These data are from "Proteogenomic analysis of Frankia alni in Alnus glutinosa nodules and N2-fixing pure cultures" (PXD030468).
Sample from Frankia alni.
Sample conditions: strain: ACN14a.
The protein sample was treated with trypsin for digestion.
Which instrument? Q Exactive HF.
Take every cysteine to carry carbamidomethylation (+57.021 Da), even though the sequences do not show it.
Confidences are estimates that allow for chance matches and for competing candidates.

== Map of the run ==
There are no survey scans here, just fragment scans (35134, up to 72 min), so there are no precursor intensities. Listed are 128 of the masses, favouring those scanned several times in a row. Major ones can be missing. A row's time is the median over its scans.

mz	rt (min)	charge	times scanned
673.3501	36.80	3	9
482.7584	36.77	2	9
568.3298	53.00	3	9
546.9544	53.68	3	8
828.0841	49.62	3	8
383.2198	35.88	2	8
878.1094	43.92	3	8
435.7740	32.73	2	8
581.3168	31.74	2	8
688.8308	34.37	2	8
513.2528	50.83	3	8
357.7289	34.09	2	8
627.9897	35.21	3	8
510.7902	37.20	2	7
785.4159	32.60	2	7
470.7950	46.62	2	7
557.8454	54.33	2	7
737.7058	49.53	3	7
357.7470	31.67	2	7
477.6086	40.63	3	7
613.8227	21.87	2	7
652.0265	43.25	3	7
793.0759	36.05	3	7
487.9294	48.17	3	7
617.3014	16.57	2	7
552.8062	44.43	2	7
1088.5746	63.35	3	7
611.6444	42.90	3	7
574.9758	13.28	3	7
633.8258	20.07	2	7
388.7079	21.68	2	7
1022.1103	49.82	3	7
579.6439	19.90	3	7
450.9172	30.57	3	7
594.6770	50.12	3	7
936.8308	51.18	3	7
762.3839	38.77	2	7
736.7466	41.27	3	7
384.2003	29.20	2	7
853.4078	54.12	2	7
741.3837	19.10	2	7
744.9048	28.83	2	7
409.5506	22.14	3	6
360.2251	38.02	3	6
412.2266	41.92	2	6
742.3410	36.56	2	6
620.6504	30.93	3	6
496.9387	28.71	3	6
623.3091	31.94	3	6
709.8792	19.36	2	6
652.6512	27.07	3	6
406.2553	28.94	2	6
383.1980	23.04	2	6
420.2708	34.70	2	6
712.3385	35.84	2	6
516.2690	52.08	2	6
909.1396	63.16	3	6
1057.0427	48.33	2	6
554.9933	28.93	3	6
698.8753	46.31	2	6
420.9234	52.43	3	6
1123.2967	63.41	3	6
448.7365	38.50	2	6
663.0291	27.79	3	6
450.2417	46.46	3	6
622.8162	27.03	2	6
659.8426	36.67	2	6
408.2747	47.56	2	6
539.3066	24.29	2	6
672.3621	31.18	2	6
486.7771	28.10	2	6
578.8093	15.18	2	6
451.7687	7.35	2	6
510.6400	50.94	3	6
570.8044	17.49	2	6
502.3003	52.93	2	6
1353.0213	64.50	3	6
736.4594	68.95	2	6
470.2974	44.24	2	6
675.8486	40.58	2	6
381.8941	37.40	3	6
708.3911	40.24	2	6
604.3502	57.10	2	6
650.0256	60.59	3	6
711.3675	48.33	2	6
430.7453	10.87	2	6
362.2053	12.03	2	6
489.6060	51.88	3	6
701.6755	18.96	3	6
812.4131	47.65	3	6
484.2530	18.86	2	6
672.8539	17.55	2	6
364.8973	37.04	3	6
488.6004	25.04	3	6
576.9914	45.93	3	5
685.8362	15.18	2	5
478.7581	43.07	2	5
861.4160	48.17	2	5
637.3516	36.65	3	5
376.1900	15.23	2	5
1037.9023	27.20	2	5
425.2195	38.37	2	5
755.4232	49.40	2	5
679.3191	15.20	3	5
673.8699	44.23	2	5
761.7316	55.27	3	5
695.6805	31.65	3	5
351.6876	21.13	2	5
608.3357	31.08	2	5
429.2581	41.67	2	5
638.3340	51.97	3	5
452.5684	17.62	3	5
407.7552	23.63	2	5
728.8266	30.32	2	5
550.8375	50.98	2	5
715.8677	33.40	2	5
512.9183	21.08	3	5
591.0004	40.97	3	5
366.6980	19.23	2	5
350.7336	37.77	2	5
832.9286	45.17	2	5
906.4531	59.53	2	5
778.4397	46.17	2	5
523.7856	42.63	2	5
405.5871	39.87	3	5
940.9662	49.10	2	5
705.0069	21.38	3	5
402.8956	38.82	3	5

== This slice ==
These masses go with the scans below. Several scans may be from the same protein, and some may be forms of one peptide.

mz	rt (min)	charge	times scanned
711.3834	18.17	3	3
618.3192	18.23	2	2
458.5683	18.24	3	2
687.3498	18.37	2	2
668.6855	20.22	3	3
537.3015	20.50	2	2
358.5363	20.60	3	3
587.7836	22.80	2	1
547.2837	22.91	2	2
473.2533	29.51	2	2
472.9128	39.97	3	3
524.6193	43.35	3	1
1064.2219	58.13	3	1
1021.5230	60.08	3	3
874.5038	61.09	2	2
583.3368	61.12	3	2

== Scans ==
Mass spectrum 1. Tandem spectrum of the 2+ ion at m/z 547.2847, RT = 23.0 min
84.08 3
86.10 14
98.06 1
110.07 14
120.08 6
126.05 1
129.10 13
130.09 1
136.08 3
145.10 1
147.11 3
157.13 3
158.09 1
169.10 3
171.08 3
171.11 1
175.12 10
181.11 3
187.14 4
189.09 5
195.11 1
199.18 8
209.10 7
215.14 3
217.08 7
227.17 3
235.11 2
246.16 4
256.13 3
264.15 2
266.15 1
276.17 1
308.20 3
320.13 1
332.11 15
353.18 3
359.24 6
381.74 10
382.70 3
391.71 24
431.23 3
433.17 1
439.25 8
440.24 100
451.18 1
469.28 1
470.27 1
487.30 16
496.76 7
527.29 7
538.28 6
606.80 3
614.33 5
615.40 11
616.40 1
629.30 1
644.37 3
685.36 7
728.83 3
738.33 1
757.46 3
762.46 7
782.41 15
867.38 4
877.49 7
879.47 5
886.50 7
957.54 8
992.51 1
Ions assigned:
| m/z | ion |
|---|---|
| 175.12 | y1 +R |
| 246.16 | y2 +A |
| 359.24 | y3 +L |
| 487.30 | y4 +Q |
| 308.20 | y5++ +K |
| 762.46 | y6 +F |
| 381.74 | y6++ |
| 877.49 | y7 +D |
| 439.25 | y7++ |
| 992.51 | y8 +D |
| 496.76 | y8++ |
| 217.08 | b2 +TD |
| 332.11 | b3 +D |
| 158.09 | y1-NH3 |
| 469.28 | y4-H2O |
| 470.27 | y4-NH3 |
| 189.09 | a2 |
| 538.28 | parent-H2O++ |
| 84.08 | immonium K-NH3 |
| 86.10 | immonium L/I |
| 120.08 | immonium F |
Rank 1: TDDFKQLAR [99%]
Source protein: Elongation factor Ts (tsf, Q0RDQ5)

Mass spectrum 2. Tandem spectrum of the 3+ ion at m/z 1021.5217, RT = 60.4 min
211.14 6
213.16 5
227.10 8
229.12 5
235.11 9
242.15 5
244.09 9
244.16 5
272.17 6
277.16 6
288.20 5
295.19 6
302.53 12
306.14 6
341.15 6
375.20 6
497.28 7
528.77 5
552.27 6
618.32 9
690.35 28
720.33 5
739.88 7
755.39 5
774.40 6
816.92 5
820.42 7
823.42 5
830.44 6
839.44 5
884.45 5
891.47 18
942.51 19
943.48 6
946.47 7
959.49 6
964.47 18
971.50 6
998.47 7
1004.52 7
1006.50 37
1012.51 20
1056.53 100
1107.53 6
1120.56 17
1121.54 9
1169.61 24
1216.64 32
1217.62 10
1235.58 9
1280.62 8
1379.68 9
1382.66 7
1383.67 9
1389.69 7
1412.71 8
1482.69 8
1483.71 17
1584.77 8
Ions assigned:
| m/z | ion |
|---|---|
| 375.20 | y3 +AER |
| 959.49 | y8 |
| 1056.53 | y9 +P |
| 528.77 | y9++ |
| 1169.61 | y10 +I |
| 1412.71 | y12 +DQ |
| 1483.71 | y13 +A |
| 1584.77 | y14 +T |
| 229.12 | b2 +DL |
| 820.42 | b8 |
| 891.47 | b9 +A |
| 1006.50 | b10 +D |
| 552.27 | b11++ +P |
| 1216.64 | b12 +L |
| 1379.68 | b13 +Y |
| 690.35 | b13++ |
| 739.88 | b14++ +V |
| 971.50 | y17-H2O++ |
| 816.92 | b16-H2O++ |
| 211.14 | PL internal |
| 213.16 | VL internal |
| 242.15 | QI internal |
| 244.09 | DQ internal |
| 277.16 | LY internal |
| 341.15 | PNE internal |
Rank 1: DLAQHIAAADPLYVTADQIPNEVLEAER [99%]
Source protein: Elongation factor Ts (tsf, Q0RDQ5)

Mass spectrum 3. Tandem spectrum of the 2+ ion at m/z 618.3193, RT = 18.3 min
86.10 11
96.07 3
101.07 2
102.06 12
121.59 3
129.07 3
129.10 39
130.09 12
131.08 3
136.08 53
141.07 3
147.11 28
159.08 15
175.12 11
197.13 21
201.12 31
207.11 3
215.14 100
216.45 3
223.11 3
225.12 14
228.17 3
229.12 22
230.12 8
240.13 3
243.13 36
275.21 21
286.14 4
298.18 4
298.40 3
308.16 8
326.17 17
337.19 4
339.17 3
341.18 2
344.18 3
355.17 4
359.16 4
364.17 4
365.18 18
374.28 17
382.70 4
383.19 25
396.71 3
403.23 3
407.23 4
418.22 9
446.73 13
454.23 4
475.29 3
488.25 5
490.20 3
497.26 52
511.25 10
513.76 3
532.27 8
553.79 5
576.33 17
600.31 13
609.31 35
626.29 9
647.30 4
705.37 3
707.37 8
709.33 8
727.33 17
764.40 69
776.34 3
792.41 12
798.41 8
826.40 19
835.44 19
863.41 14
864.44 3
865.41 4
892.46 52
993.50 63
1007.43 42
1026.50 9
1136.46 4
Ions assigned:
| m/z | ion |
|---|---|
| 147.11 | y1 +K |
| 275.21 | y2 +K |
| 374.28 | y3 +V |
| 576.33 | y5 +SD |
| 707.37 | y6 +M |
| 764.40 | y7 +G |
| 382.70 | y7++ |
| 835.44 | y8 +A |
| 418.22 | y8++ |
| 892.46 | y9 +G |
| 446.73 | y9++ |
| 993.50 | y10 +T |
| 497.26 | y10++ |
| 553.79 | y11++ +L |
| 243.13 | b2 +EL |
| 344.18 | b3 +T |
| 129.10 | y1-H2O |
| 130.09 | y1-NH3 |
| 488.25 | y10-H2O++ |
| 225.12 | b2-H2O |
| 326.17 | b3-H2O |
| 383.19 | b4-H2O |
| 454.23 | b5-H2O |
| 511.25 | b6-H2O |
| 102.06 | a1 |
| 215.14 | a2 |
| 609.31 | parent-H2O++ |
| 101.07 | GA-CO internal |
| 129.07 | GA internal |
| 131.08 | TG-CO internal |
| 141.07 | TG-H2O internal |
| 159.08 | TG internal |
| 228.17 | VK internal |
| 230.12 | TGA internal |
| 86.10 | immonium L/I |
Rank 1: ELTGAGMSDVKK [99%]
Source protein: Elongation factor Ts (tsf, Q0RDQ5)
Likely co-fragmented peptide: VEGSSEDELDR (2+, m/z 618.27): y1 175.12, b2 229.12, b3 286.14, y3 403.23, y4 532.27, y5 647.30, y9 1007.43

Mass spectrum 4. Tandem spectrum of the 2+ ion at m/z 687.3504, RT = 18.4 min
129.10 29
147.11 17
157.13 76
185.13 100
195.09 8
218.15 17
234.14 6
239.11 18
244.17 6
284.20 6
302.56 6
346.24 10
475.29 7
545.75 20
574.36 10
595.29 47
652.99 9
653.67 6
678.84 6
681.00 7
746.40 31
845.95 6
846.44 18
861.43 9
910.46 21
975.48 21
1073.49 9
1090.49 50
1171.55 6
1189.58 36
Ions assigned:
| m/z | ion |
|---|---|
| 147.11 | y1 +K |
| 218.15 | y2 +A |
| 346.24 | y3 +K |
| 475.29 | y4 +E |
| 574.36 | y5 +V |
| 746.40 | y7 +GD |
| 861.43 | y8 +D |
| 975.48 | y9 +N |
| 1090.49 | y10 +D |
| 545.75 | y10++ |
| 1189.58 | y11 +V |
| 595.29 | y11++ |
| 185.13 | b2 +AL |
| 284.20 | b3 +V |
| 129.10 | y1-H2O |
| 1073.49 | y10-NH3 |
| 157.13 | a2 |
| 678.84 | parent-NH3++ |
Rank 1: ALVDNDGDVEKAK [99%]
Source protein: Elongation factor Ts (tsf, Q0RDQ5)

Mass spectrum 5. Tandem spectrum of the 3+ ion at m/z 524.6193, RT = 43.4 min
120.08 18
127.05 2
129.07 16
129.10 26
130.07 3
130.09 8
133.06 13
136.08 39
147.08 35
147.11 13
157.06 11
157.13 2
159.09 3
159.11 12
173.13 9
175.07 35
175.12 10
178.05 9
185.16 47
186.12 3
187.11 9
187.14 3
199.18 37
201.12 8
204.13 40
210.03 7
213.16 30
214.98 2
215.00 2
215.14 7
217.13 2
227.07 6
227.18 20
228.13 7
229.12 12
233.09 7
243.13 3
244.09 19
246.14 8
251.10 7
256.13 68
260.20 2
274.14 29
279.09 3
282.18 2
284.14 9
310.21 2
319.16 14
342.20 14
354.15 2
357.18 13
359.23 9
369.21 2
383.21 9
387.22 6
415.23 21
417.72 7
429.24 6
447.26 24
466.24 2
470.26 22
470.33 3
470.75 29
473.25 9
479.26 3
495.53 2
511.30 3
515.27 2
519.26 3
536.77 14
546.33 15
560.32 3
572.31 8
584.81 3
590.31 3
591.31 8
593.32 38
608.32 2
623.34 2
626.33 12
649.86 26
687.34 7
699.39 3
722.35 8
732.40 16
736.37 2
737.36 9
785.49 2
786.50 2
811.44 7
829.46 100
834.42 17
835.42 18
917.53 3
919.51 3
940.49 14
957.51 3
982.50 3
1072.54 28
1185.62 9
Ions assigned:
| m/z | ion |
|---|---|
| 147.11 | y1 +K |
| 204.13 | y2 +G |
| 319.16 | y3 +D |
| 447.26 | y4 +K |
| 546.33 | y5 +V |
| 732.40 | y6 +W |
| 829.46 | y7 +P |
| 415.23 | y7++ |
| 957.51 | y8 +Q |
| 479.26 | y8++ |
| 1072.54 | y9 +D |
| 536.77 | y9++ |
| 1185.62 | y10 +L |
| 593.32 | y10++ |
| 649.86 | y11++ +L |
| 699.39 | y12++ +V |
| 175.07 | b2 +SS |
| 274.14 | b3 +V |
| 387.22 | b4 +L |
| 129.10 | y1-H2O |
| 130.09 | y1-NH3 |
| 186.12 | y2-H2O |
| 187.11 | y2-NH3 |
| 429.24 | y4-H2O |
| 811.44 | y7-H2O |
| 940.49 | y8-NH3 |
| 470.26 | y8-H2O++ |
| 470.75 | y8-NH3++ |
| 157.06 | b2-H2O |
| 256.13 | b3-H2O |
| 369.21 | b4-H2O |
| 147.08 | a2 |
| 246.14 | a3 |
| 359.23 | a4 |
| 185.16 | VL-CO internal |
| 199.18 | LL-CO internal |
| 201.12 | LD-CO internal |
| 213.16 | VL internal |
| 227.18 | LL internal |
| 229.12 | LD internal |
| 244.09 | DQ internal |
| 284.14 | PW internal |
| 342.20 | LLD internal |
| 357.18 | LDQ internal |
| 383.21 | PWV internal |
| 511.30 | PWVK internal |
| 626.33 | PWVKD internal |
| 159.09 | immonium W |
Rank 1: SSVLLDQPWVKDGK [99%]
Source protein: Elongation factor Ts (tsf, Q0RDQ5)

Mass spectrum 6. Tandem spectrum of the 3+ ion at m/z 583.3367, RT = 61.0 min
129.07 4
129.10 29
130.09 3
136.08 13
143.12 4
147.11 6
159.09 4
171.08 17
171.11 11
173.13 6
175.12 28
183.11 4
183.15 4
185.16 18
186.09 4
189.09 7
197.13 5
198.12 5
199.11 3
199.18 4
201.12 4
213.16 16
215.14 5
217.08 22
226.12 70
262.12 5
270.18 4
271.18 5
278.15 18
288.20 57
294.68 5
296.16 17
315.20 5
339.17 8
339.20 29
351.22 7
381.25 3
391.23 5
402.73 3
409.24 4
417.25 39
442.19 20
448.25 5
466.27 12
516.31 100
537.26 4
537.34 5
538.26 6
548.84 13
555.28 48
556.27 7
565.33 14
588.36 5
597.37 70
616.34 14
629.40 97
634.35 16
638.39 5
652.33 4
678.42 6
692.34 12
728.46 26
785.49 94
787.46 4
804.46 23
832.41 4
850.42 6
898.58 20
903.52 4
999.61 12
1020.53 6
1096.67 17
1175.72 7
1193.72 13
Ions assigned:
| m/z | ion |
|---|---|
| 175.12 | y1 +R |
| 288.20 | y2 +L |
| 417.25 | y3 +E |
| 516.31 | y4 +V |
| 629.40 | y5 +L |
| 315.20 | y5++ |
| 728.46 | y6 +V |
| 785.49 | y7 +G |
| 898.58 | y8 +L |
| 999.61 | y9 +T |
| 1096.67 | y10 +P |
| 548.84 | y10++ |
| 1193.72 | y11 +P |
| 597.37 | y11++ |
| 217.08 | b2 +TD |
| 442.19 | b4 +PQ |
| 555.28 | b5 +L |
| 652.33 | b6 +P |
| 1020.53 | b10 |
| 271.18 | y2-NH3 |
| 1175.72 | y11-H2O |
| 588.36 | y11-H2O++ |
| 538.26 | b5-NH3 |
| 832.41 | b8-H2O |
| 189.09 | a2 |
| 143.12 | LG-CO internal |
| 171.11 | LG internal |
| 185.16 | VL-CO internal |
| 197.13 | TL-H2O internal |
| 198.12 | PQ-CO internal |
| 199.11 | PT internal |
| 213.16 | VL internal |
| 215.14 | TL internal |
| 226.12 | PQ internal |
| 270.18 | LGV internal |
| 278.15 | PPT-H2O internal |
| 296.16 | PPT internal |
| 339.20 | PQL internal |
| 409.24 | LPPT internal |
| 466.27 | PPTLG internal |
| 565.33 | PPTLGV internal |
| 634.35 | PQLPPT internal |
Rank 1: TDPQLPPTLGVLVELR [99%]
Source protein: Elongation factor Ts (tsf, Q0RDQ5)

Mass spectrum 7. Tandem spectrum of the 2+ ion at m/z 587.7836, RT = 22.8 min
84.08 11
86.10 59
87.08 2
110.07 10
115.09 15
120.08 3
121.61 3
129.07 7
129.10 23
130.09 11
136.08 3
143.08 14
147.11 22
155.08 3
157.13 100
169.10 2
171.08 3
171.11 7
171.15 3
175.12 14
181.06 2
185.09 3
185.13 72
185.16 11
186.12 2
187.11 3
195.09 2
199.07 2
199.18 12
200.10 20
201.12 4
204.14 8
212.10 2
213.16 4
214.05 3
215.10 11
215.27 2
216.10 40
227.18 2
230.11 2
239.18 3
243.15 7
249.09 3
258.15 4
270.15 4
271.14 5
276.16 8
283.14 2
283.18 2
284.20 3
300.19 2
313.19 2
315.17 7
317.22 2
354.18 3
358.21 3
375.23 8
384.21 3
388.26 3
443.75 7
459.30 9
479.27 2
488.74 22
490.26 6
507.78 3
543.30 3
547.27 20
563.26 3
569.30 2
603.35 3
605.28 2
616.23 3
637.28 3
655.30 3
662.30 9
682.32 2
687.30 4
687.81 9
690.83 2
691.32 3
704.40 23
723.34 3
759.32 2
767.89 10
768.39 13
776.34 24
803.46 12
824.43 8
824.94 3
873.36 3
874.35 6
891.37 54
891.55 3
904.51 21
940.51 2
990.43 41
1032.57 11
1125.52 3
Compared with scan 4, the neutral mass is about 199.13 Da lighter. Shared peaks include scan 4's b2, b3 and y1. Moved by the same mass: scan 4's y4 to 276.16 (y2 here), y5 to 375.23 (y3 here), y7 to 547.27 (y5 here), y8 to 662.30 (y6 here), y9 to 776.34 (y7 here).
Ions assigned:
| m/z | ion |
|---|---|
| 147.11 | y1 +K |
| 276.16 | y2 +E |
| 375.23 | y3 +V |
| 490.26 | y4 +D |
| 547.27 | y5 +G |
| 662.30 | y6 +D |
| 776.34 | y7 +N |
| 891.37 | y8 +D |
| 990.43 | y9 +V |
| 185.13 | b2 +AL |
| 284.20 | b3 +V |
| 129.10 | y1-H2O |
| 130.09 | y1-NH3 |
| 258.15 | y2-H2O |
| 759.32 | y7-NH3 |
| 873.36 | y8-H2O |
| 874.35 | y8-NH3 |
| 157.13 | a2 |
| 185.16 | LV-CO internal |
| 187.11 | VD-CO internal |
| 213.16 | LV internal |
| 215.10 | VD internal |
| 84.08 | immonium K-NH3 |
| 86.10 | immonium L/I |
Rank 1: ALVDNDGDVEK [99%]
Source protein: Elongation factor Ts (tsf, Q0RDQ5)
Likely co-fragmented peptide: AAGATVTNTALGK (2+, m/z 587.83): b2 143.08, b3 200.10, y2 204.14, b4 271.14, y3 317.22, y4 388.26, y7 704.40, y8 803.46, y9 904.51, y11 1032.57

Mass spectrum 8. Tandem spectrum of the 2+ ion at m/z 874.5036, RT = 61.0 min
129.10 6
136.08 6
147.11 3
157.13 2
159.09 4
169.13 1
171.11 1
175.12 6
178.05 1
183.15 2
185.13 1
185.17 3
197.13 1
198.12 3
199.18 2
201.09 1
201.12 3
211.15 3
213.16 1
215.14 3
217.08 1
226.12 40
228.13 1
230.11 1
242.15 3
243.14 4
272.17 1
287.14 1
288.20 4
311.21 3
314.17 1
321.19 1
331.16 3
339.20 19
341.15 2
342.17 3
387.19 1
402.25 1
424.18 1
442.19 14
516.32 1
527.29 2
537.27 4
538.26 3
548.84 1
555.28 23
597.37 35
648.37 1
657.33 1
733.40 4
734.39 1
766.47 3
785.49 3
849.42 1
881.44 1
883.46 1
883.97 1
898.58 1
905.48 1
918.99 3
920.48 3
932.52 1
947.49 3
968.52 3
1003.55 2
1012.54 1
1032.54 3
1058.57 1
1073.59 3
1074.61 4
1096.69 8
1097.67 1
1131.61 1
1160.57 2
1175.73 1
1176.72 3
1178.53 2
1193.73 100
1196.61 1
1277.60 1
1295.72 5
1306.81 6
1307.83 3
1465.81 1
Same neutral mass as scan 6, in a different charge state and at about the same time. Shared peaks include that scan's y1, y2, y4, y7, y8, y10++, y11 and y11++.
Ions assigned:
| m/z | ion |
|---|---|
| 175.12 | y1 +R |
| 288.20 | y2 +L |
| 516.32 | y4 +VE |
| 785.49 | y7 +GVL |
| 898.58 | y8 +L |
| 548.84 | y10++ +PT |
| 1193.73 | y11 +P |
| 597.37 | y11++ |
| 1306.81 | y12 +L |
| 766.47 | y14++ +PQ |
| 217.08 | b2 +TD |
| 442.19 | b4 +PQ |
| 555.28 | b5 +L |
| 1175.73 | y11-H2O |
| 424.18 | b4-H2O |
| 537.27 | b5-H2O |
| 527.29 | a5 |
| 171.11 | LG internal |
| 183.15 | LP-CO internal |
| 185.17 | VL-CO internal |
| 197.13 | TL-H2O internal |
| 198.12 | PQ-CO internal |
| 211.15 | LP internal |
| 213.16 | VL internal |
| 215.14 | TL internal |
| 226.12 | PQ internal |
| 242.15 | QL internal |
| 339.20 | PQL internal |
| 341.15 | DPQ internal |
Rank 1: TDPQLPPTLGVLVELR [99%]
Source protein: Elongation factor Ts (tsf, Q0RDQ5)

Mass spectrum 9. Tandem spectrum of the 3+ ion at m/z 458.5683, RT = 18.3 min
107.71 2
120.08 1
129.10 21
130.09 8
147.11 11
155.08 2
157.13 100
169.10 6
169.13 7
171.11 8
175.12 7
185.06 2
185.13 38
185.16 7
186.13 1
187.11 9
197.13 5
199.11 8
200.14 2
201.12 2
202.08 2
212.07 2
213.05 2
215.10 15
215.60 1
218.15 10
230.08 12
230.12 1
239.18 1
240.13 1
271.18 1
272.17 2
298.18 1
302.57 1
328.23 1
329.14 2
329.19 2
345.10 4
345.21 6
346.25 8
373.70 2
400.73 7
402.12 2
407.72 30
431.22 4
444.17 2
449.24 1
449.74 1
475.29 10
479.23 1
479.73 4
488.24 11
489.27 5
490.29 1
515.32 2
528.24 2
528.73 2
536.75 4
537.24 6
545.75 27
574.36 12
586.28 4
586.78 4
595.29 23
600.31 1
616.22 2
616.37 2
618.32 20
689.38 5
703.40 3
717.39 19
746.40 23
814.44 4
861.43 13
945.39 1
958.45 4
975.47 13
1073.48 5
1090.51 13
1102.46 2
The same neutral mass as scan 4, in a different charge state and at about the same time. Shared peaks include that scan's y4, y5, y7, y8, y9, y10, y10++ and y11++.
Ions assigned:
| m/z | ion |
|---|---|
| 147.11 | y1 +K |
| 218.15 | y2 +A |
| 346.25 | y3 +K |
| 475.29 | y4 +E |
| 574.36 | y5 +V |
| 689.38 | y6 +D |
| 746.40 | y7 +G |
| 373.70 | y7++ |
| 861.43 | y8 +D |
| 431.22 | y8++ |
| 975.47 | y9 +N |
| 488.24 | y9++ |
| 1090.51 | y10 +D |
| 545.75 | y10++ |
| 595.29 | y11++ +V |
| 185.13 | b2 +AL |
| 129.10 | y1-H2O |
| 130.09 | y1-NH3 |
| 200.14 | y2-H2O |
| 201.12 | y2-NH3 |
| 328.23 | y3-H2O |
| 958.45 | y9-NH3 |
| 479.23 | y9-H2O++ |
| 479.73 | y9-NH3++ |
| 1073.48 | y10-NH3 |
| 536.75 | y10-H2O++ |
| 537.24 | y10-NH3++ |
| 586.28 | y11-H2O++ |
| 586.78 | y11-NH3++ |
| 157.13 | a2 |
| 187.11 | VD-CO internal |
| 202.08 | DN-CO internal |
| 215.10 | VD internal |
| 230.08 | DN internal |
| 329.14 | VDN internal |
| 345.10 | DND internal |
| 402.12 | DNDG internal |
| 444.17 | VDND internal |
| 186.13 | b2 M+1 |
Rank 1: ALVDNDGDVEKAK [99%]
Source protein: Elongation factor Ts (tsf, Q0RDQ5)

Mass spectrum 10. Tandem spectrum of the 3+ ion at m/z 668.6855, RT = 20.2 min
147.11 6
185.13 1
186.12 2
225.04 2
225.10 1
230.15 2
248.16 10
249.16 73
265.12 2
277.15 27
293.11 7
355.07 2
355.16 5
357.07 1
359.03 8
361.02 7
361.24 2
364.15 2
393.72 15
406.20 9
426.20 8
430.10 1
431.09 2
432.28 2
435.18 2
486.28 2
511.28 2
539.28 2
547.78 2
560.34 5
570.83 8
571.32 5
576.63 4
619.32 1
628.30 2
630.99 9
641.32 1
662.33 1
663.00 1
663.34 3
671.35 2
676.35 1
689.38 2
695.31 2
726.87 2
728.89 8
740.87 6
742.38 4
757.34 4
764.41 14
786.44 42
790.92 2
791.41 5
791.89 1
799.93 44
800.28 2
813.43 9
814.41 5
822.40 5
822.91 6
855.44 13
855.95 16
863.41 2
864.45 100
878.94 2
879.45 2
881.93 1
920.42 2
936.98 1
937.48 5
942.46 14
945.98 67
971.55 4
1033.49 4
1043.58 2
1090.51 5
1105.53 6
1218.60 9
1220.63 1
Ions assigned:
| m/z | ion |
|---|---|
| 147.11 | y1 +K |
| 248.16 | y2 +T |
| 361.24 | y3 +I |
| 432.28 | y4 +A |
| 560.34 | y5 +Q |
| 689.38 | y6 +E |
| 786.44 | y7 +P |
| 393.72 | y7++ |
| 971.55 | y9 +GK |
| 486.28 | y9++ |
| 728.89 | y13++ |
| 764.41 | y14++ +A |
| 799.93 | y15++ +A |
| 864.45 | y16++ +E |
| 576.63 | y16+++ |
| 945.98 | y17++ +Y |
| 630.99 | y17+++ |
| 277.15 | b2 +IY |
| 406.20 | b3 +E |
| 1033.49 | b9 |
| 1090.51 | b10 +G |
| 1218.60 | b11 +K |
| 822.40 | b15++ |
| 878.94 | b16++ +I |
| 230.15 | y2-H2O |
| 790.92 | y15-H2O++ |
| 791.41 | y15-NH3++ |
| 855.44 | y16-H2O++ |
| 855.95 | y16-NH3++ |
| 936.98 | y17-H2O++ |
| 937.48 | y17-NH3++ |
| 249.16 | a2 |
| 185.13 | AI internal |
| 186.12 | GK internal |
| 265.12 | YE-CO internal |
| 293.11 | YE internal |
| 355.16 | PEQ internal |
| 364.15 | YEA internal |
| 426.20 | PEQA internal |
| 435.18 | YEAA internal |
| 539.28 | PEQAI internal |
| 822.91 | b15++ M+1 |
Rank 1: IYEAAAREEGKPEQAITK [99%]
Source protein: Elongation factor Ts (tsf, Q0RDQ5)

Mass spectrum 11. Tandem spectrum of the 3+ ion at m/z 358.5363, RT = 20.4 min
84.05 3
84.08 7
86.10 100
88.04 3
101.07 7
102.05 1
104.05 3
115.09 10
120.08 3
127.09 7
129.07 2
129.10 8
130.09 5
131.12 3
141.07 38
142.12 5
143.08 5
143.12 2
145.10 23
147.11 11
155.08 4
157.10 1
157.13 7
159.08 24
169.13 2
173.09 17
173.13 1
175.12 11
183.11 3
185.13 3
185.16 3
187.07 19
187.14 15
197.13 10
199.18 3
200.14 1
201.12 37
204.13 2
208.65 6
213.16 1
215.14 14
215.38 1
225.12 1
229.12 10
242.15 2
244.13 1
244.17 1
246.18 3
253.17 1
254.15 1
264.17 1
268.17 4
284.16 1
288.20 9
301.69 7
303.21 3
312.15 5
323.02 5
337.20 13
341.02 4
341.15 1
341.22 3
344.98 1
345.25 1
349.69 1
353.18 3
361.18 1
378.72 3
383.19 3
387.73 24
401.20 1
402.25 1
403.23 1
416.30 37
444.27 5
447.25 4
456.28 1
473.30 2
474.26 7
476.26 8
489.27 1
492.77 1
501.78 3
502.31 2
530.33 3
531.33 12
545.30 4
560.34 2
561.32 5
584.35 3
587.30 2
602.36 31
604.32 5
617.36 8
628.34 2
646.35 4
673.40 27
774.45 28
Ions assigned:
| m/z | ion |
|---|---|
| 147.11 | y1 +K |
| 303.21 | y2 +R |
| 416.30 | y3 +I |
| 208.65 | y3++ |
| 531.33 | y4 +D |
| 602.36 | y5 +A |
| 301.69 | y5++ |
| 673.40 | y6 +A |
| 337.20 | y6++ |
| 774.45 | y7 +T |
| 387.73 | y7++ |
| 444.27 | y8++ +I |
| 501.78 | y9++ +D |
| 187.07 | b2 +AD |
| 401.20 | b4 +IT |
| 129.10 | y1-H2O |
| 130.09 | y1-NH3 |
| 200.14 | y3-NH3++ |
| 584.35 | y5-H2O |
| 378.72 | y7-H2O++ |
| 492.77 | y9-H2O++ |
| 383.19 | b4-H2O |
| 159.08 | a2 |
| 115.09 | AA-CO internal |
| 143.08 | AA internal |
| 145.10 | TA-CO internal |
| 155.08 | TA-H2O internal |
| 173.09 | TA internal |
| 187.14 | IT-CO internal |
| 197.13 | IT-H2O internal |
| 201.12 | DI-CO internal |
| 215.14 | IT internal |
| 229.12 | DI internal |
| 244.13 | TAA internal |
| 84.08 | immonium K-NH3 |
| 86.10 | immonium L/I |
| 88.04 | immonium D |
Rank 1: ADITAADIRK [99%]
Source protein: Elongation factor Ts (tsf, Q0RDQ5)

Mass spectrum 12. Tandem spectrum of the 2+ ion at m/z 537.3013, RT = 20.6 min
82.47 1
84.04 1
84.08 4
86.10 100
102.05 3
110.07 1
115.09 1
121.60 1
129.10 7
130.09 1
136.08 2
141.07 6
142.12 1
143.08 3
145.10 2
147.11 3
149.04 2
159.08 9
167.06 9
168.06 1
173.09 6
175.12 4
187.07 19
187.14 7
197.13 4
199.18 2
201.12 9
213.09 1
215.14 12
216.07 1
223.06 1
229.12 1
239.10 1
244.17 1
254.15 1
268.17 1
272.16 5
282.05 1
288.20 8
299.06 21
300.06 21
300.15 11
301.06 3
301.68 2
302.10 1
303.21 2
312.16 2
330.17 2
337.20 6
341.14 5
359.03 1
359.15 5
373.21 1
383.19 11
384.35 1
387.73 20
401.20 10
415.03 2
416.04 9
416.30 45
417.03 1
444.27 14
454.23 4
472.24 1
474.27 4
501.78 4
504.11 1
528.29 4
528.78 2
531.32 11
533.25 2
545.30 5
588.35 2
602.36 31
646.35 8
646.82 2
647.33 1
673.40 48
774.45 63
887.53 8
Same neutral mass as scan 11, at another charge and at about the same time. Recurring here: that scan's y5, y5++, y6, y6++, y7, y7++, y8++ and y9++.
Ions assigned:
| m/z | ion |
|---|---|
| 147.11 | y1 +K |
| 303.21 | y2 +R |
| 416.30 | y3 +I |
| 531.32 | y4 +D |
| 602.36 | y5 +A |
| 301.68 | y5++ |
| 673.40 | y6 +A |
| 337.20 | y6++ |
| 774.45 | y7 +T |
| 387.73 | y7++ |
| 887.53 | y8 +I |
| 444.27 | y8++ |
| 501.78 | y9++ +D |
| 187.07 | b2 +AD |
| 300.15 | b3 +I |
| 401.20 | b4 +T |
| 472.24 | b5 +A |
| 129.10 | y1-H2O |
| 130.09 | y1-NH3 |
| 383.19 | b4-H2O |
| 454.23 | b5-H2O |
| 159.08 | a2 |
| 272.16 | a3 |
| 373.21 | a4 |
| 528.29 | parent-H2O++ |
| 528.78 | parent-NH3++ |
| 115.09 | AA-CO internal |
| 143.08 | AA internal |
| 145.10 | TA-CO internal |
| 173.09 | TA internal |
| 187.14 | IT-CO internal |
| 197.13 | IT-H2O internal |
| 201.12 | DI-CO internal |
| 215.14 | IT internal |
| 229.12 | DI internal |
| 312.16 | DIT-H2O internal |
| 330.17 | DIT internal |
| 359.15 | TAAD internal |
| 84.08 | immonium K-NH3 |
| 86.10 | immonium L/I |
Rank 1: ADITAADIRK [99%]
Source protein: Elongation factor Ts (tsf, Q0RDQ5)

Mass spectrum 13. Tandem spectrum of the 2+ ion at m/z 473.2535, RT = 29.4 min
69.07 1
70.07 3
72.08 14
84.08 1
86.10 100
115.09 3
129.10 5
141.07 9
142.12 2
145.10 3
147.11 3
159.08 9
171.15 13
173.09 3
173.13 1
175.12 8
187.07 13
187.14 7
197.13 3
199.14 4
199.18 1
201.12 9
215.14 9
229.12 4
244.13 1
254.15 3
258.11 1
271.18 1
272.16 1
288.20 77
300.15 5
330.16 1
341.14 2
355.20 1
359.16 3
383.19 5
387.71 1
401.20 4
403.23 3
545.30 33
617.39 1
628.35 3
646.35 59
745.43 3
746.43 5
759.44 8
Relative to scan 11, this peptide measures about 128.09 Da lighter. Shared peaks include scan 11's b2 and b4. Moved by the same mass: that scan's y2 to 175.12 (y1 here), y3 to 288.20 (y2 here), y4 to 403.23 (y3 here), y6 to 545.30 (y5 here), y7 to 646.35 (y6 here).
Ions assigned:
| m/z | ion |
|---|---|
| 175.12 | y1 +R |
| 288.20 | y2 +I |
| 403.23 | y3 +D |
| 545.30 | y5 +AA |
| 646.35 | y6 +T |
| 759.44 | y7 +I |
| 187.07 | b2 +AD |
| 300.15 | b3 +I |
| 401.20 | b4 +T |
| 271.18 | y2-NH3 |
| 383.19 | b4-H2O |
| 159.08 | a2 |
| 272.16 | a3 |
| 145.10 | TA-CO internal |
| 173.09 | TA internal |
| 187.14 | IT-CO internal |
| 197.13 | IT-H2O internal |
| 201.12 | DI-CO internal |
| 215.14 | IT internal |
| 229.12 | DI internal |
| 244.13 | TAA internal |
| 258.11 | AAD internal |
| 330.16 | DIT internal |
| 359.16 | TAAD internal |
| 86.10 | immonium L/I |
Rank 1: ADITAADIR [99%]
Source protein: Elongation factor Ts (tsf, Q0RDQ5)

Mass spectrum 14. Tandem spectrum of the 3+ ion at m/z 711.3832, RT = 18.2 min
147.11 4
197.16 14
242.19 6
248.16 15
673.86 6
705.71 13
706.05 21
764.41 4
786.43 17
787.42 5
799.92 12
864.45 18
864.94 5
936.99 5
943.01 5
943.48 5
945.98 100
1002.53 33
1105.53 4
Compared with scan 10, the neutral mass is about 128.09 Da heavier. Shared peaks include scan 10's y1, y2, y7, y14++, y15++, y16++ and y17++. Moved by the same mass, divided by the ion's charge: scan 10's b16++ to 943.01 (b17++ here).
Ions assigned:
| m/z | ion |
|---|---|
| 147.11 | y1 +K |
| 248.16 | y2 +T |
| 786.43 | y7 |
| 764.41 | y14++ |
| 799.92 | y15++ +A |
| 864.45 | y16++ +E |
| 945.98 | y17++ +Y |
| 1002.53 | y18++ +I |
| 242.19 | b2 +KI |
| 673.86 | b12++ |
| 943.01 | b17++ |
| 936.99 | y17-H2O++ |
| 705.71 | parent-NH3+++ |
| 706.05 | parent-NH3+++ M+1 |
Rank 1: KIYEAAAREEGKPEQAITK [90%]
Source protein: Elongation factor Ts (tsf, Q0RDQ5)

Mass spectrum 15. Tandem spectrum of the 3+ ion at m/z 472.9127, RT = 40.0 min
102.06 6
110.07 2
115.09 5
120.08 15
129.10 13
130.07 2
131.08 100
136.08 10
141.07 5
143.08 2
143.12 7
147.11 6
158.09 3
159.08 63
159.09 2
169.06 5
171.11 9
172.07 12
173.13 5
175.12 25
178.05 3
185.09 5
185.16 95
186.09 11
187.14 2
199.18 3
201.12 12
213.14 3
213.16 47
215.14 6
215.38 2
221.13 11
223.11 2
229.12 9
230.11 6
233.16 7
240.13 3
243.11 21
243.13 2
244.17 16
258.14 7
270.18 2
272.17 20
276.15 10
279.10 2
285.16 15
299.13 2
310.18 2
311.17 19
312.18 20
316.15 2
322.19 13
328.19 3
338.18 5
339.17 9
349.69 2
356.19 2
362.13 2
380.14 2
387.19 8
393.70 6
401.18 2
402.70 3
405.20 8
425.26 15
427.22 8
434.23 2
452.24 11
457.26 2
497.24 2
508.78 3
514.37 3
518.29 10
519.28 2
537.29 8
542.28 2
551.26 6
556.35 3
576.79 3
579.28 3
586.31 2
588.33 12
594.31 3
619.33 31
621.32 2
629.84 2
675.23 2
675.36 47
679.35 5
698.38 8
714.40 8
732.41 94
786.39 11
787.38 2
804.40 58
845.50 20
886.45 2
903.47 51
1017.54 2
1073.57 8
Ions assigned:
| m/z | ion |
|---|---|
| 175.12 | y1 +R |
| 312.18 | y2 +H |
| 425.26 | y3 +L |
| 213.14 | y3++ |
| 588.33 | y4 +Y |
| 675.36 | y5 +S |
| 338.18 | y5++ |
| 804.40 | y6 +E |
| 402.70 | y6++ |
| 903.47 | y7 +V |
| 452.24 | y7++ |
| 508.78 | y8++ +L |
| 1073.57 | y9 +G |
| 537.29 | y9++ |
| 594.31 | y10++ +N |
| 629.84 | y11++ +A |
| 159.08 | b2 +SA |
| 230.11 | b3 +A |
| 401.18 | b5 +NG |
| 158.09 | y1-NH3 |
| 786.39 | y6-H2O |
| 787.38 | y6-NH3 |
| 393.70 | y6-H2O++ |
| 886.45 | y7-NH3 |
| 621.32 | y11-NH3++ |
| 141.07 | b2-H2O |
| 497.24 | b6-NH3 |
| 131.08 | a2 |
| 115.09 | AA-CO internal |
| 143.08 | AA internal |
| 143.12 | GL-CO internal |
| 171.11 | GL internal |
| 172.07 | NG internal |
| 185.16 | LV-CO internal |
| 186.09 | AN internal |
| 201.12 | VE-CO internal |
| 213.16 | LV internal |
| 229.12 | VE internal |
| 243.11 | ANG internal |
| 285.16 | NGL internal |
| 316.15 | VES internal |
| 356.19 | ANGL internal |
| 362.13 | ESY-H2O internal |
| 380.14 | ESY internal |
| 102.06 | immonium E |
| 110.07 | immonium H |
| 136.08 | immonium Y |
Rank 1: SAANGLVESYLHR [99%]
Source protein: Elongation factor Ts (tsf, Q0RDQ5)

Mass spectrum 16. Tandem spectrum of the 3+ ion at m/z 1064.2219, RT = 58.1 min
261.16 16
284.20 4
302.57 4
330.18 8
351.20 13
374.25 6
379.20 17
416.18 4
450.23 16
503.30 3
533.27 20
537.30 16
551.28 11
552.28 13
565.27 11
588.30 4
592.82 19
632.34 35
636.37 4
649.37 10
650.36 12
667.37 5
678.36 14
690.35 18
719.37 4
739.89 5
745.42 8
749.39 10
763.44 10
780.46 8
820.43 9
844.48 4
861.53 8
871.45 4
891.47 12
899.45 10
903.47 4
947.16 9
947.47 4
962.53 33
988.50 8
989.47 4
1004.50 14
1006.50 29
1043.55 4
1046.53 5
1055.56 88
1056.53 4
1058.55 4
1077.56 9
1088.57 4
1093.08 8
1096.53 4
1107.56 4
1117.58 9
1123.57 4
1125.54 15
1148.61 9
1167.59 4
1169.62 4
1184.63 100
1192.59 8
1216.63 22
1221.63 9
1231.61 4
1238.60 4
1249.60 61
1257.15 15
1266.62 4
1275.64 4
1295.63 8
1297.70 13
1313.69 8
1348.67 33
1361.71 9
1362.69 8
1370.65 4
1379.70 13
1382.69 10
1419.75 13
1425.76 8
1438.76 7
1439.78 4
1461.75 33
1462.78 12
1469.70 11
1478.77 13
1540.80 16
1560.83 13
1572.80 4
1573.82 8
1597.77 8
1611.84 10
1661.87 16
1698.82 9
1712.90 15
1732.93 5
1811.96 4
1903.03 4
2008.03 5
Relative to scan 2, this peptide measures about 128.10 Da heavier. The peaks in common include scan 2's b8, b9, b10, b11++, b12, b13, b13++ and b14++. Shifted by that mass, divided by the ion's charge: that scan's y3 to 503.30 (y4 here), y9 to 1184.63 (y10 here), y9++ to 592.82 (y10++ here), y10 to 1297.70 (y11 here), y12 to 1540.80 (y13 here).
Ions assigned:
| m/z | ion |
|---|---|
| 503.30 | y4 |
| 632.34 | y5 +E |
| 745.42 | y6 +L |
| 844.48 | y7 +V |
| 1184.63 | y10 +PNE |
| 592.82 | y10++ |
| 1297.70 | y11 +I |
| 649.37 | y11++ |
| 1425.76 | y12 +Q |
| 1540.80 | y13 +D |
| 1611.84 | y14 +A |
| 1712.90 | y15 +T |
| 1811.96 | y16 +V |
| 1093.08 | y19++ +PLY |
| 1221.63 | y22++ +AAD |
| 1257.15 | y23++ +A |
| 1313.69 | y24++ +I |
| 565.27 | b5 |
| 678.36 | b6 +I |
| 749.39 | b7 +A |
| 820.43 | b8 +A |
| 891.47 | b9 +A |
| 1006.50 | b10 +D |
| 552.28 | b11++ +P |
| 1216.63 | b12 +L |
| 1379.70 | b13 +Y |
| 690.35 | b13++ |
| 1478.77 | b14 +V |
| 739.89 | b14++ |
| 947.47 | b18++ |
| 1167.59 | y10-NH3 |
| 988.50 | b10-H2O |
| 989.47 | b10-NH3 |
| 1361.71 | b13-H2O |
| 1362.69 | b13-NH3 |
| 1461.75 | b14-NH3 |
| 1058.55 | parent-NH3+++ |
| 416.18 | TADQ internal |
Rank 1: DLAQHIAAADPLYVTADQIPNEVLEAERK [99%]
Source protein: Elongation factor Ts (tsf, Q0RDQ5)

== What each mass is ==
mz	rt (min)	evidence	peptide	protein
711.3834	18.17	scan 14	KIYEAAAREEGKPEQAITK	tsf
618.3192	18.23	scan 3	ELTGAGMSDVKK	tsf
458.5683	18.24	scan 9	ALVDNDGDVEKAK	tsf
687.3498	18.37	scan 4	ALVDNDGDVEKAK	tsf
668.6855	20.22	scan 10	IYEAAAREEGKPEQAITK	tsf
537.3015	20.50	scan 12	ADITAADIRK	tsf
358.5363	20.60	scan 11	ADITAADIRK	tsf
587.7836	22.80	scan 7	ALVDNDGDVEK	tsf
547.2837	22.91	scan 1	TDDFKQLAR	tsf
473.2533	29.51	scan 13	ADITAADIR	tsf
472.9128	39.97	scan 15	SAANGLVESYLHR	tsf
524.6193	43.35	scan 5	SSVLLDQPWVKDGK	tsf
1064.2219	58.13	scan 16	DLAQHIAAADPLYVTADQIPNEVLEAERK	tsf
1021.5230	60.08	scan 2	DLAQHIAAADPLYVTADQIPNEVLEAER	tsf
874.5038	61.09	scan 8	TDPQLPPTLGVLVELR	tsf
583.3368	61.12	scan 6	TDPQLPPTLGVLVELR	tsf

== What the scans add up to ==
- Scans 1, 2, 3, 4, 5, 6, 7, 8, 9, 10, 11, 12, 13, 14, 15 and 16: 13 peptides of Elongation factor Ts (tsf, Q0RDQ5). These scans cover residues 2-11, 14-38, 56-84, 93-148 and 160-173 of its 204 residues.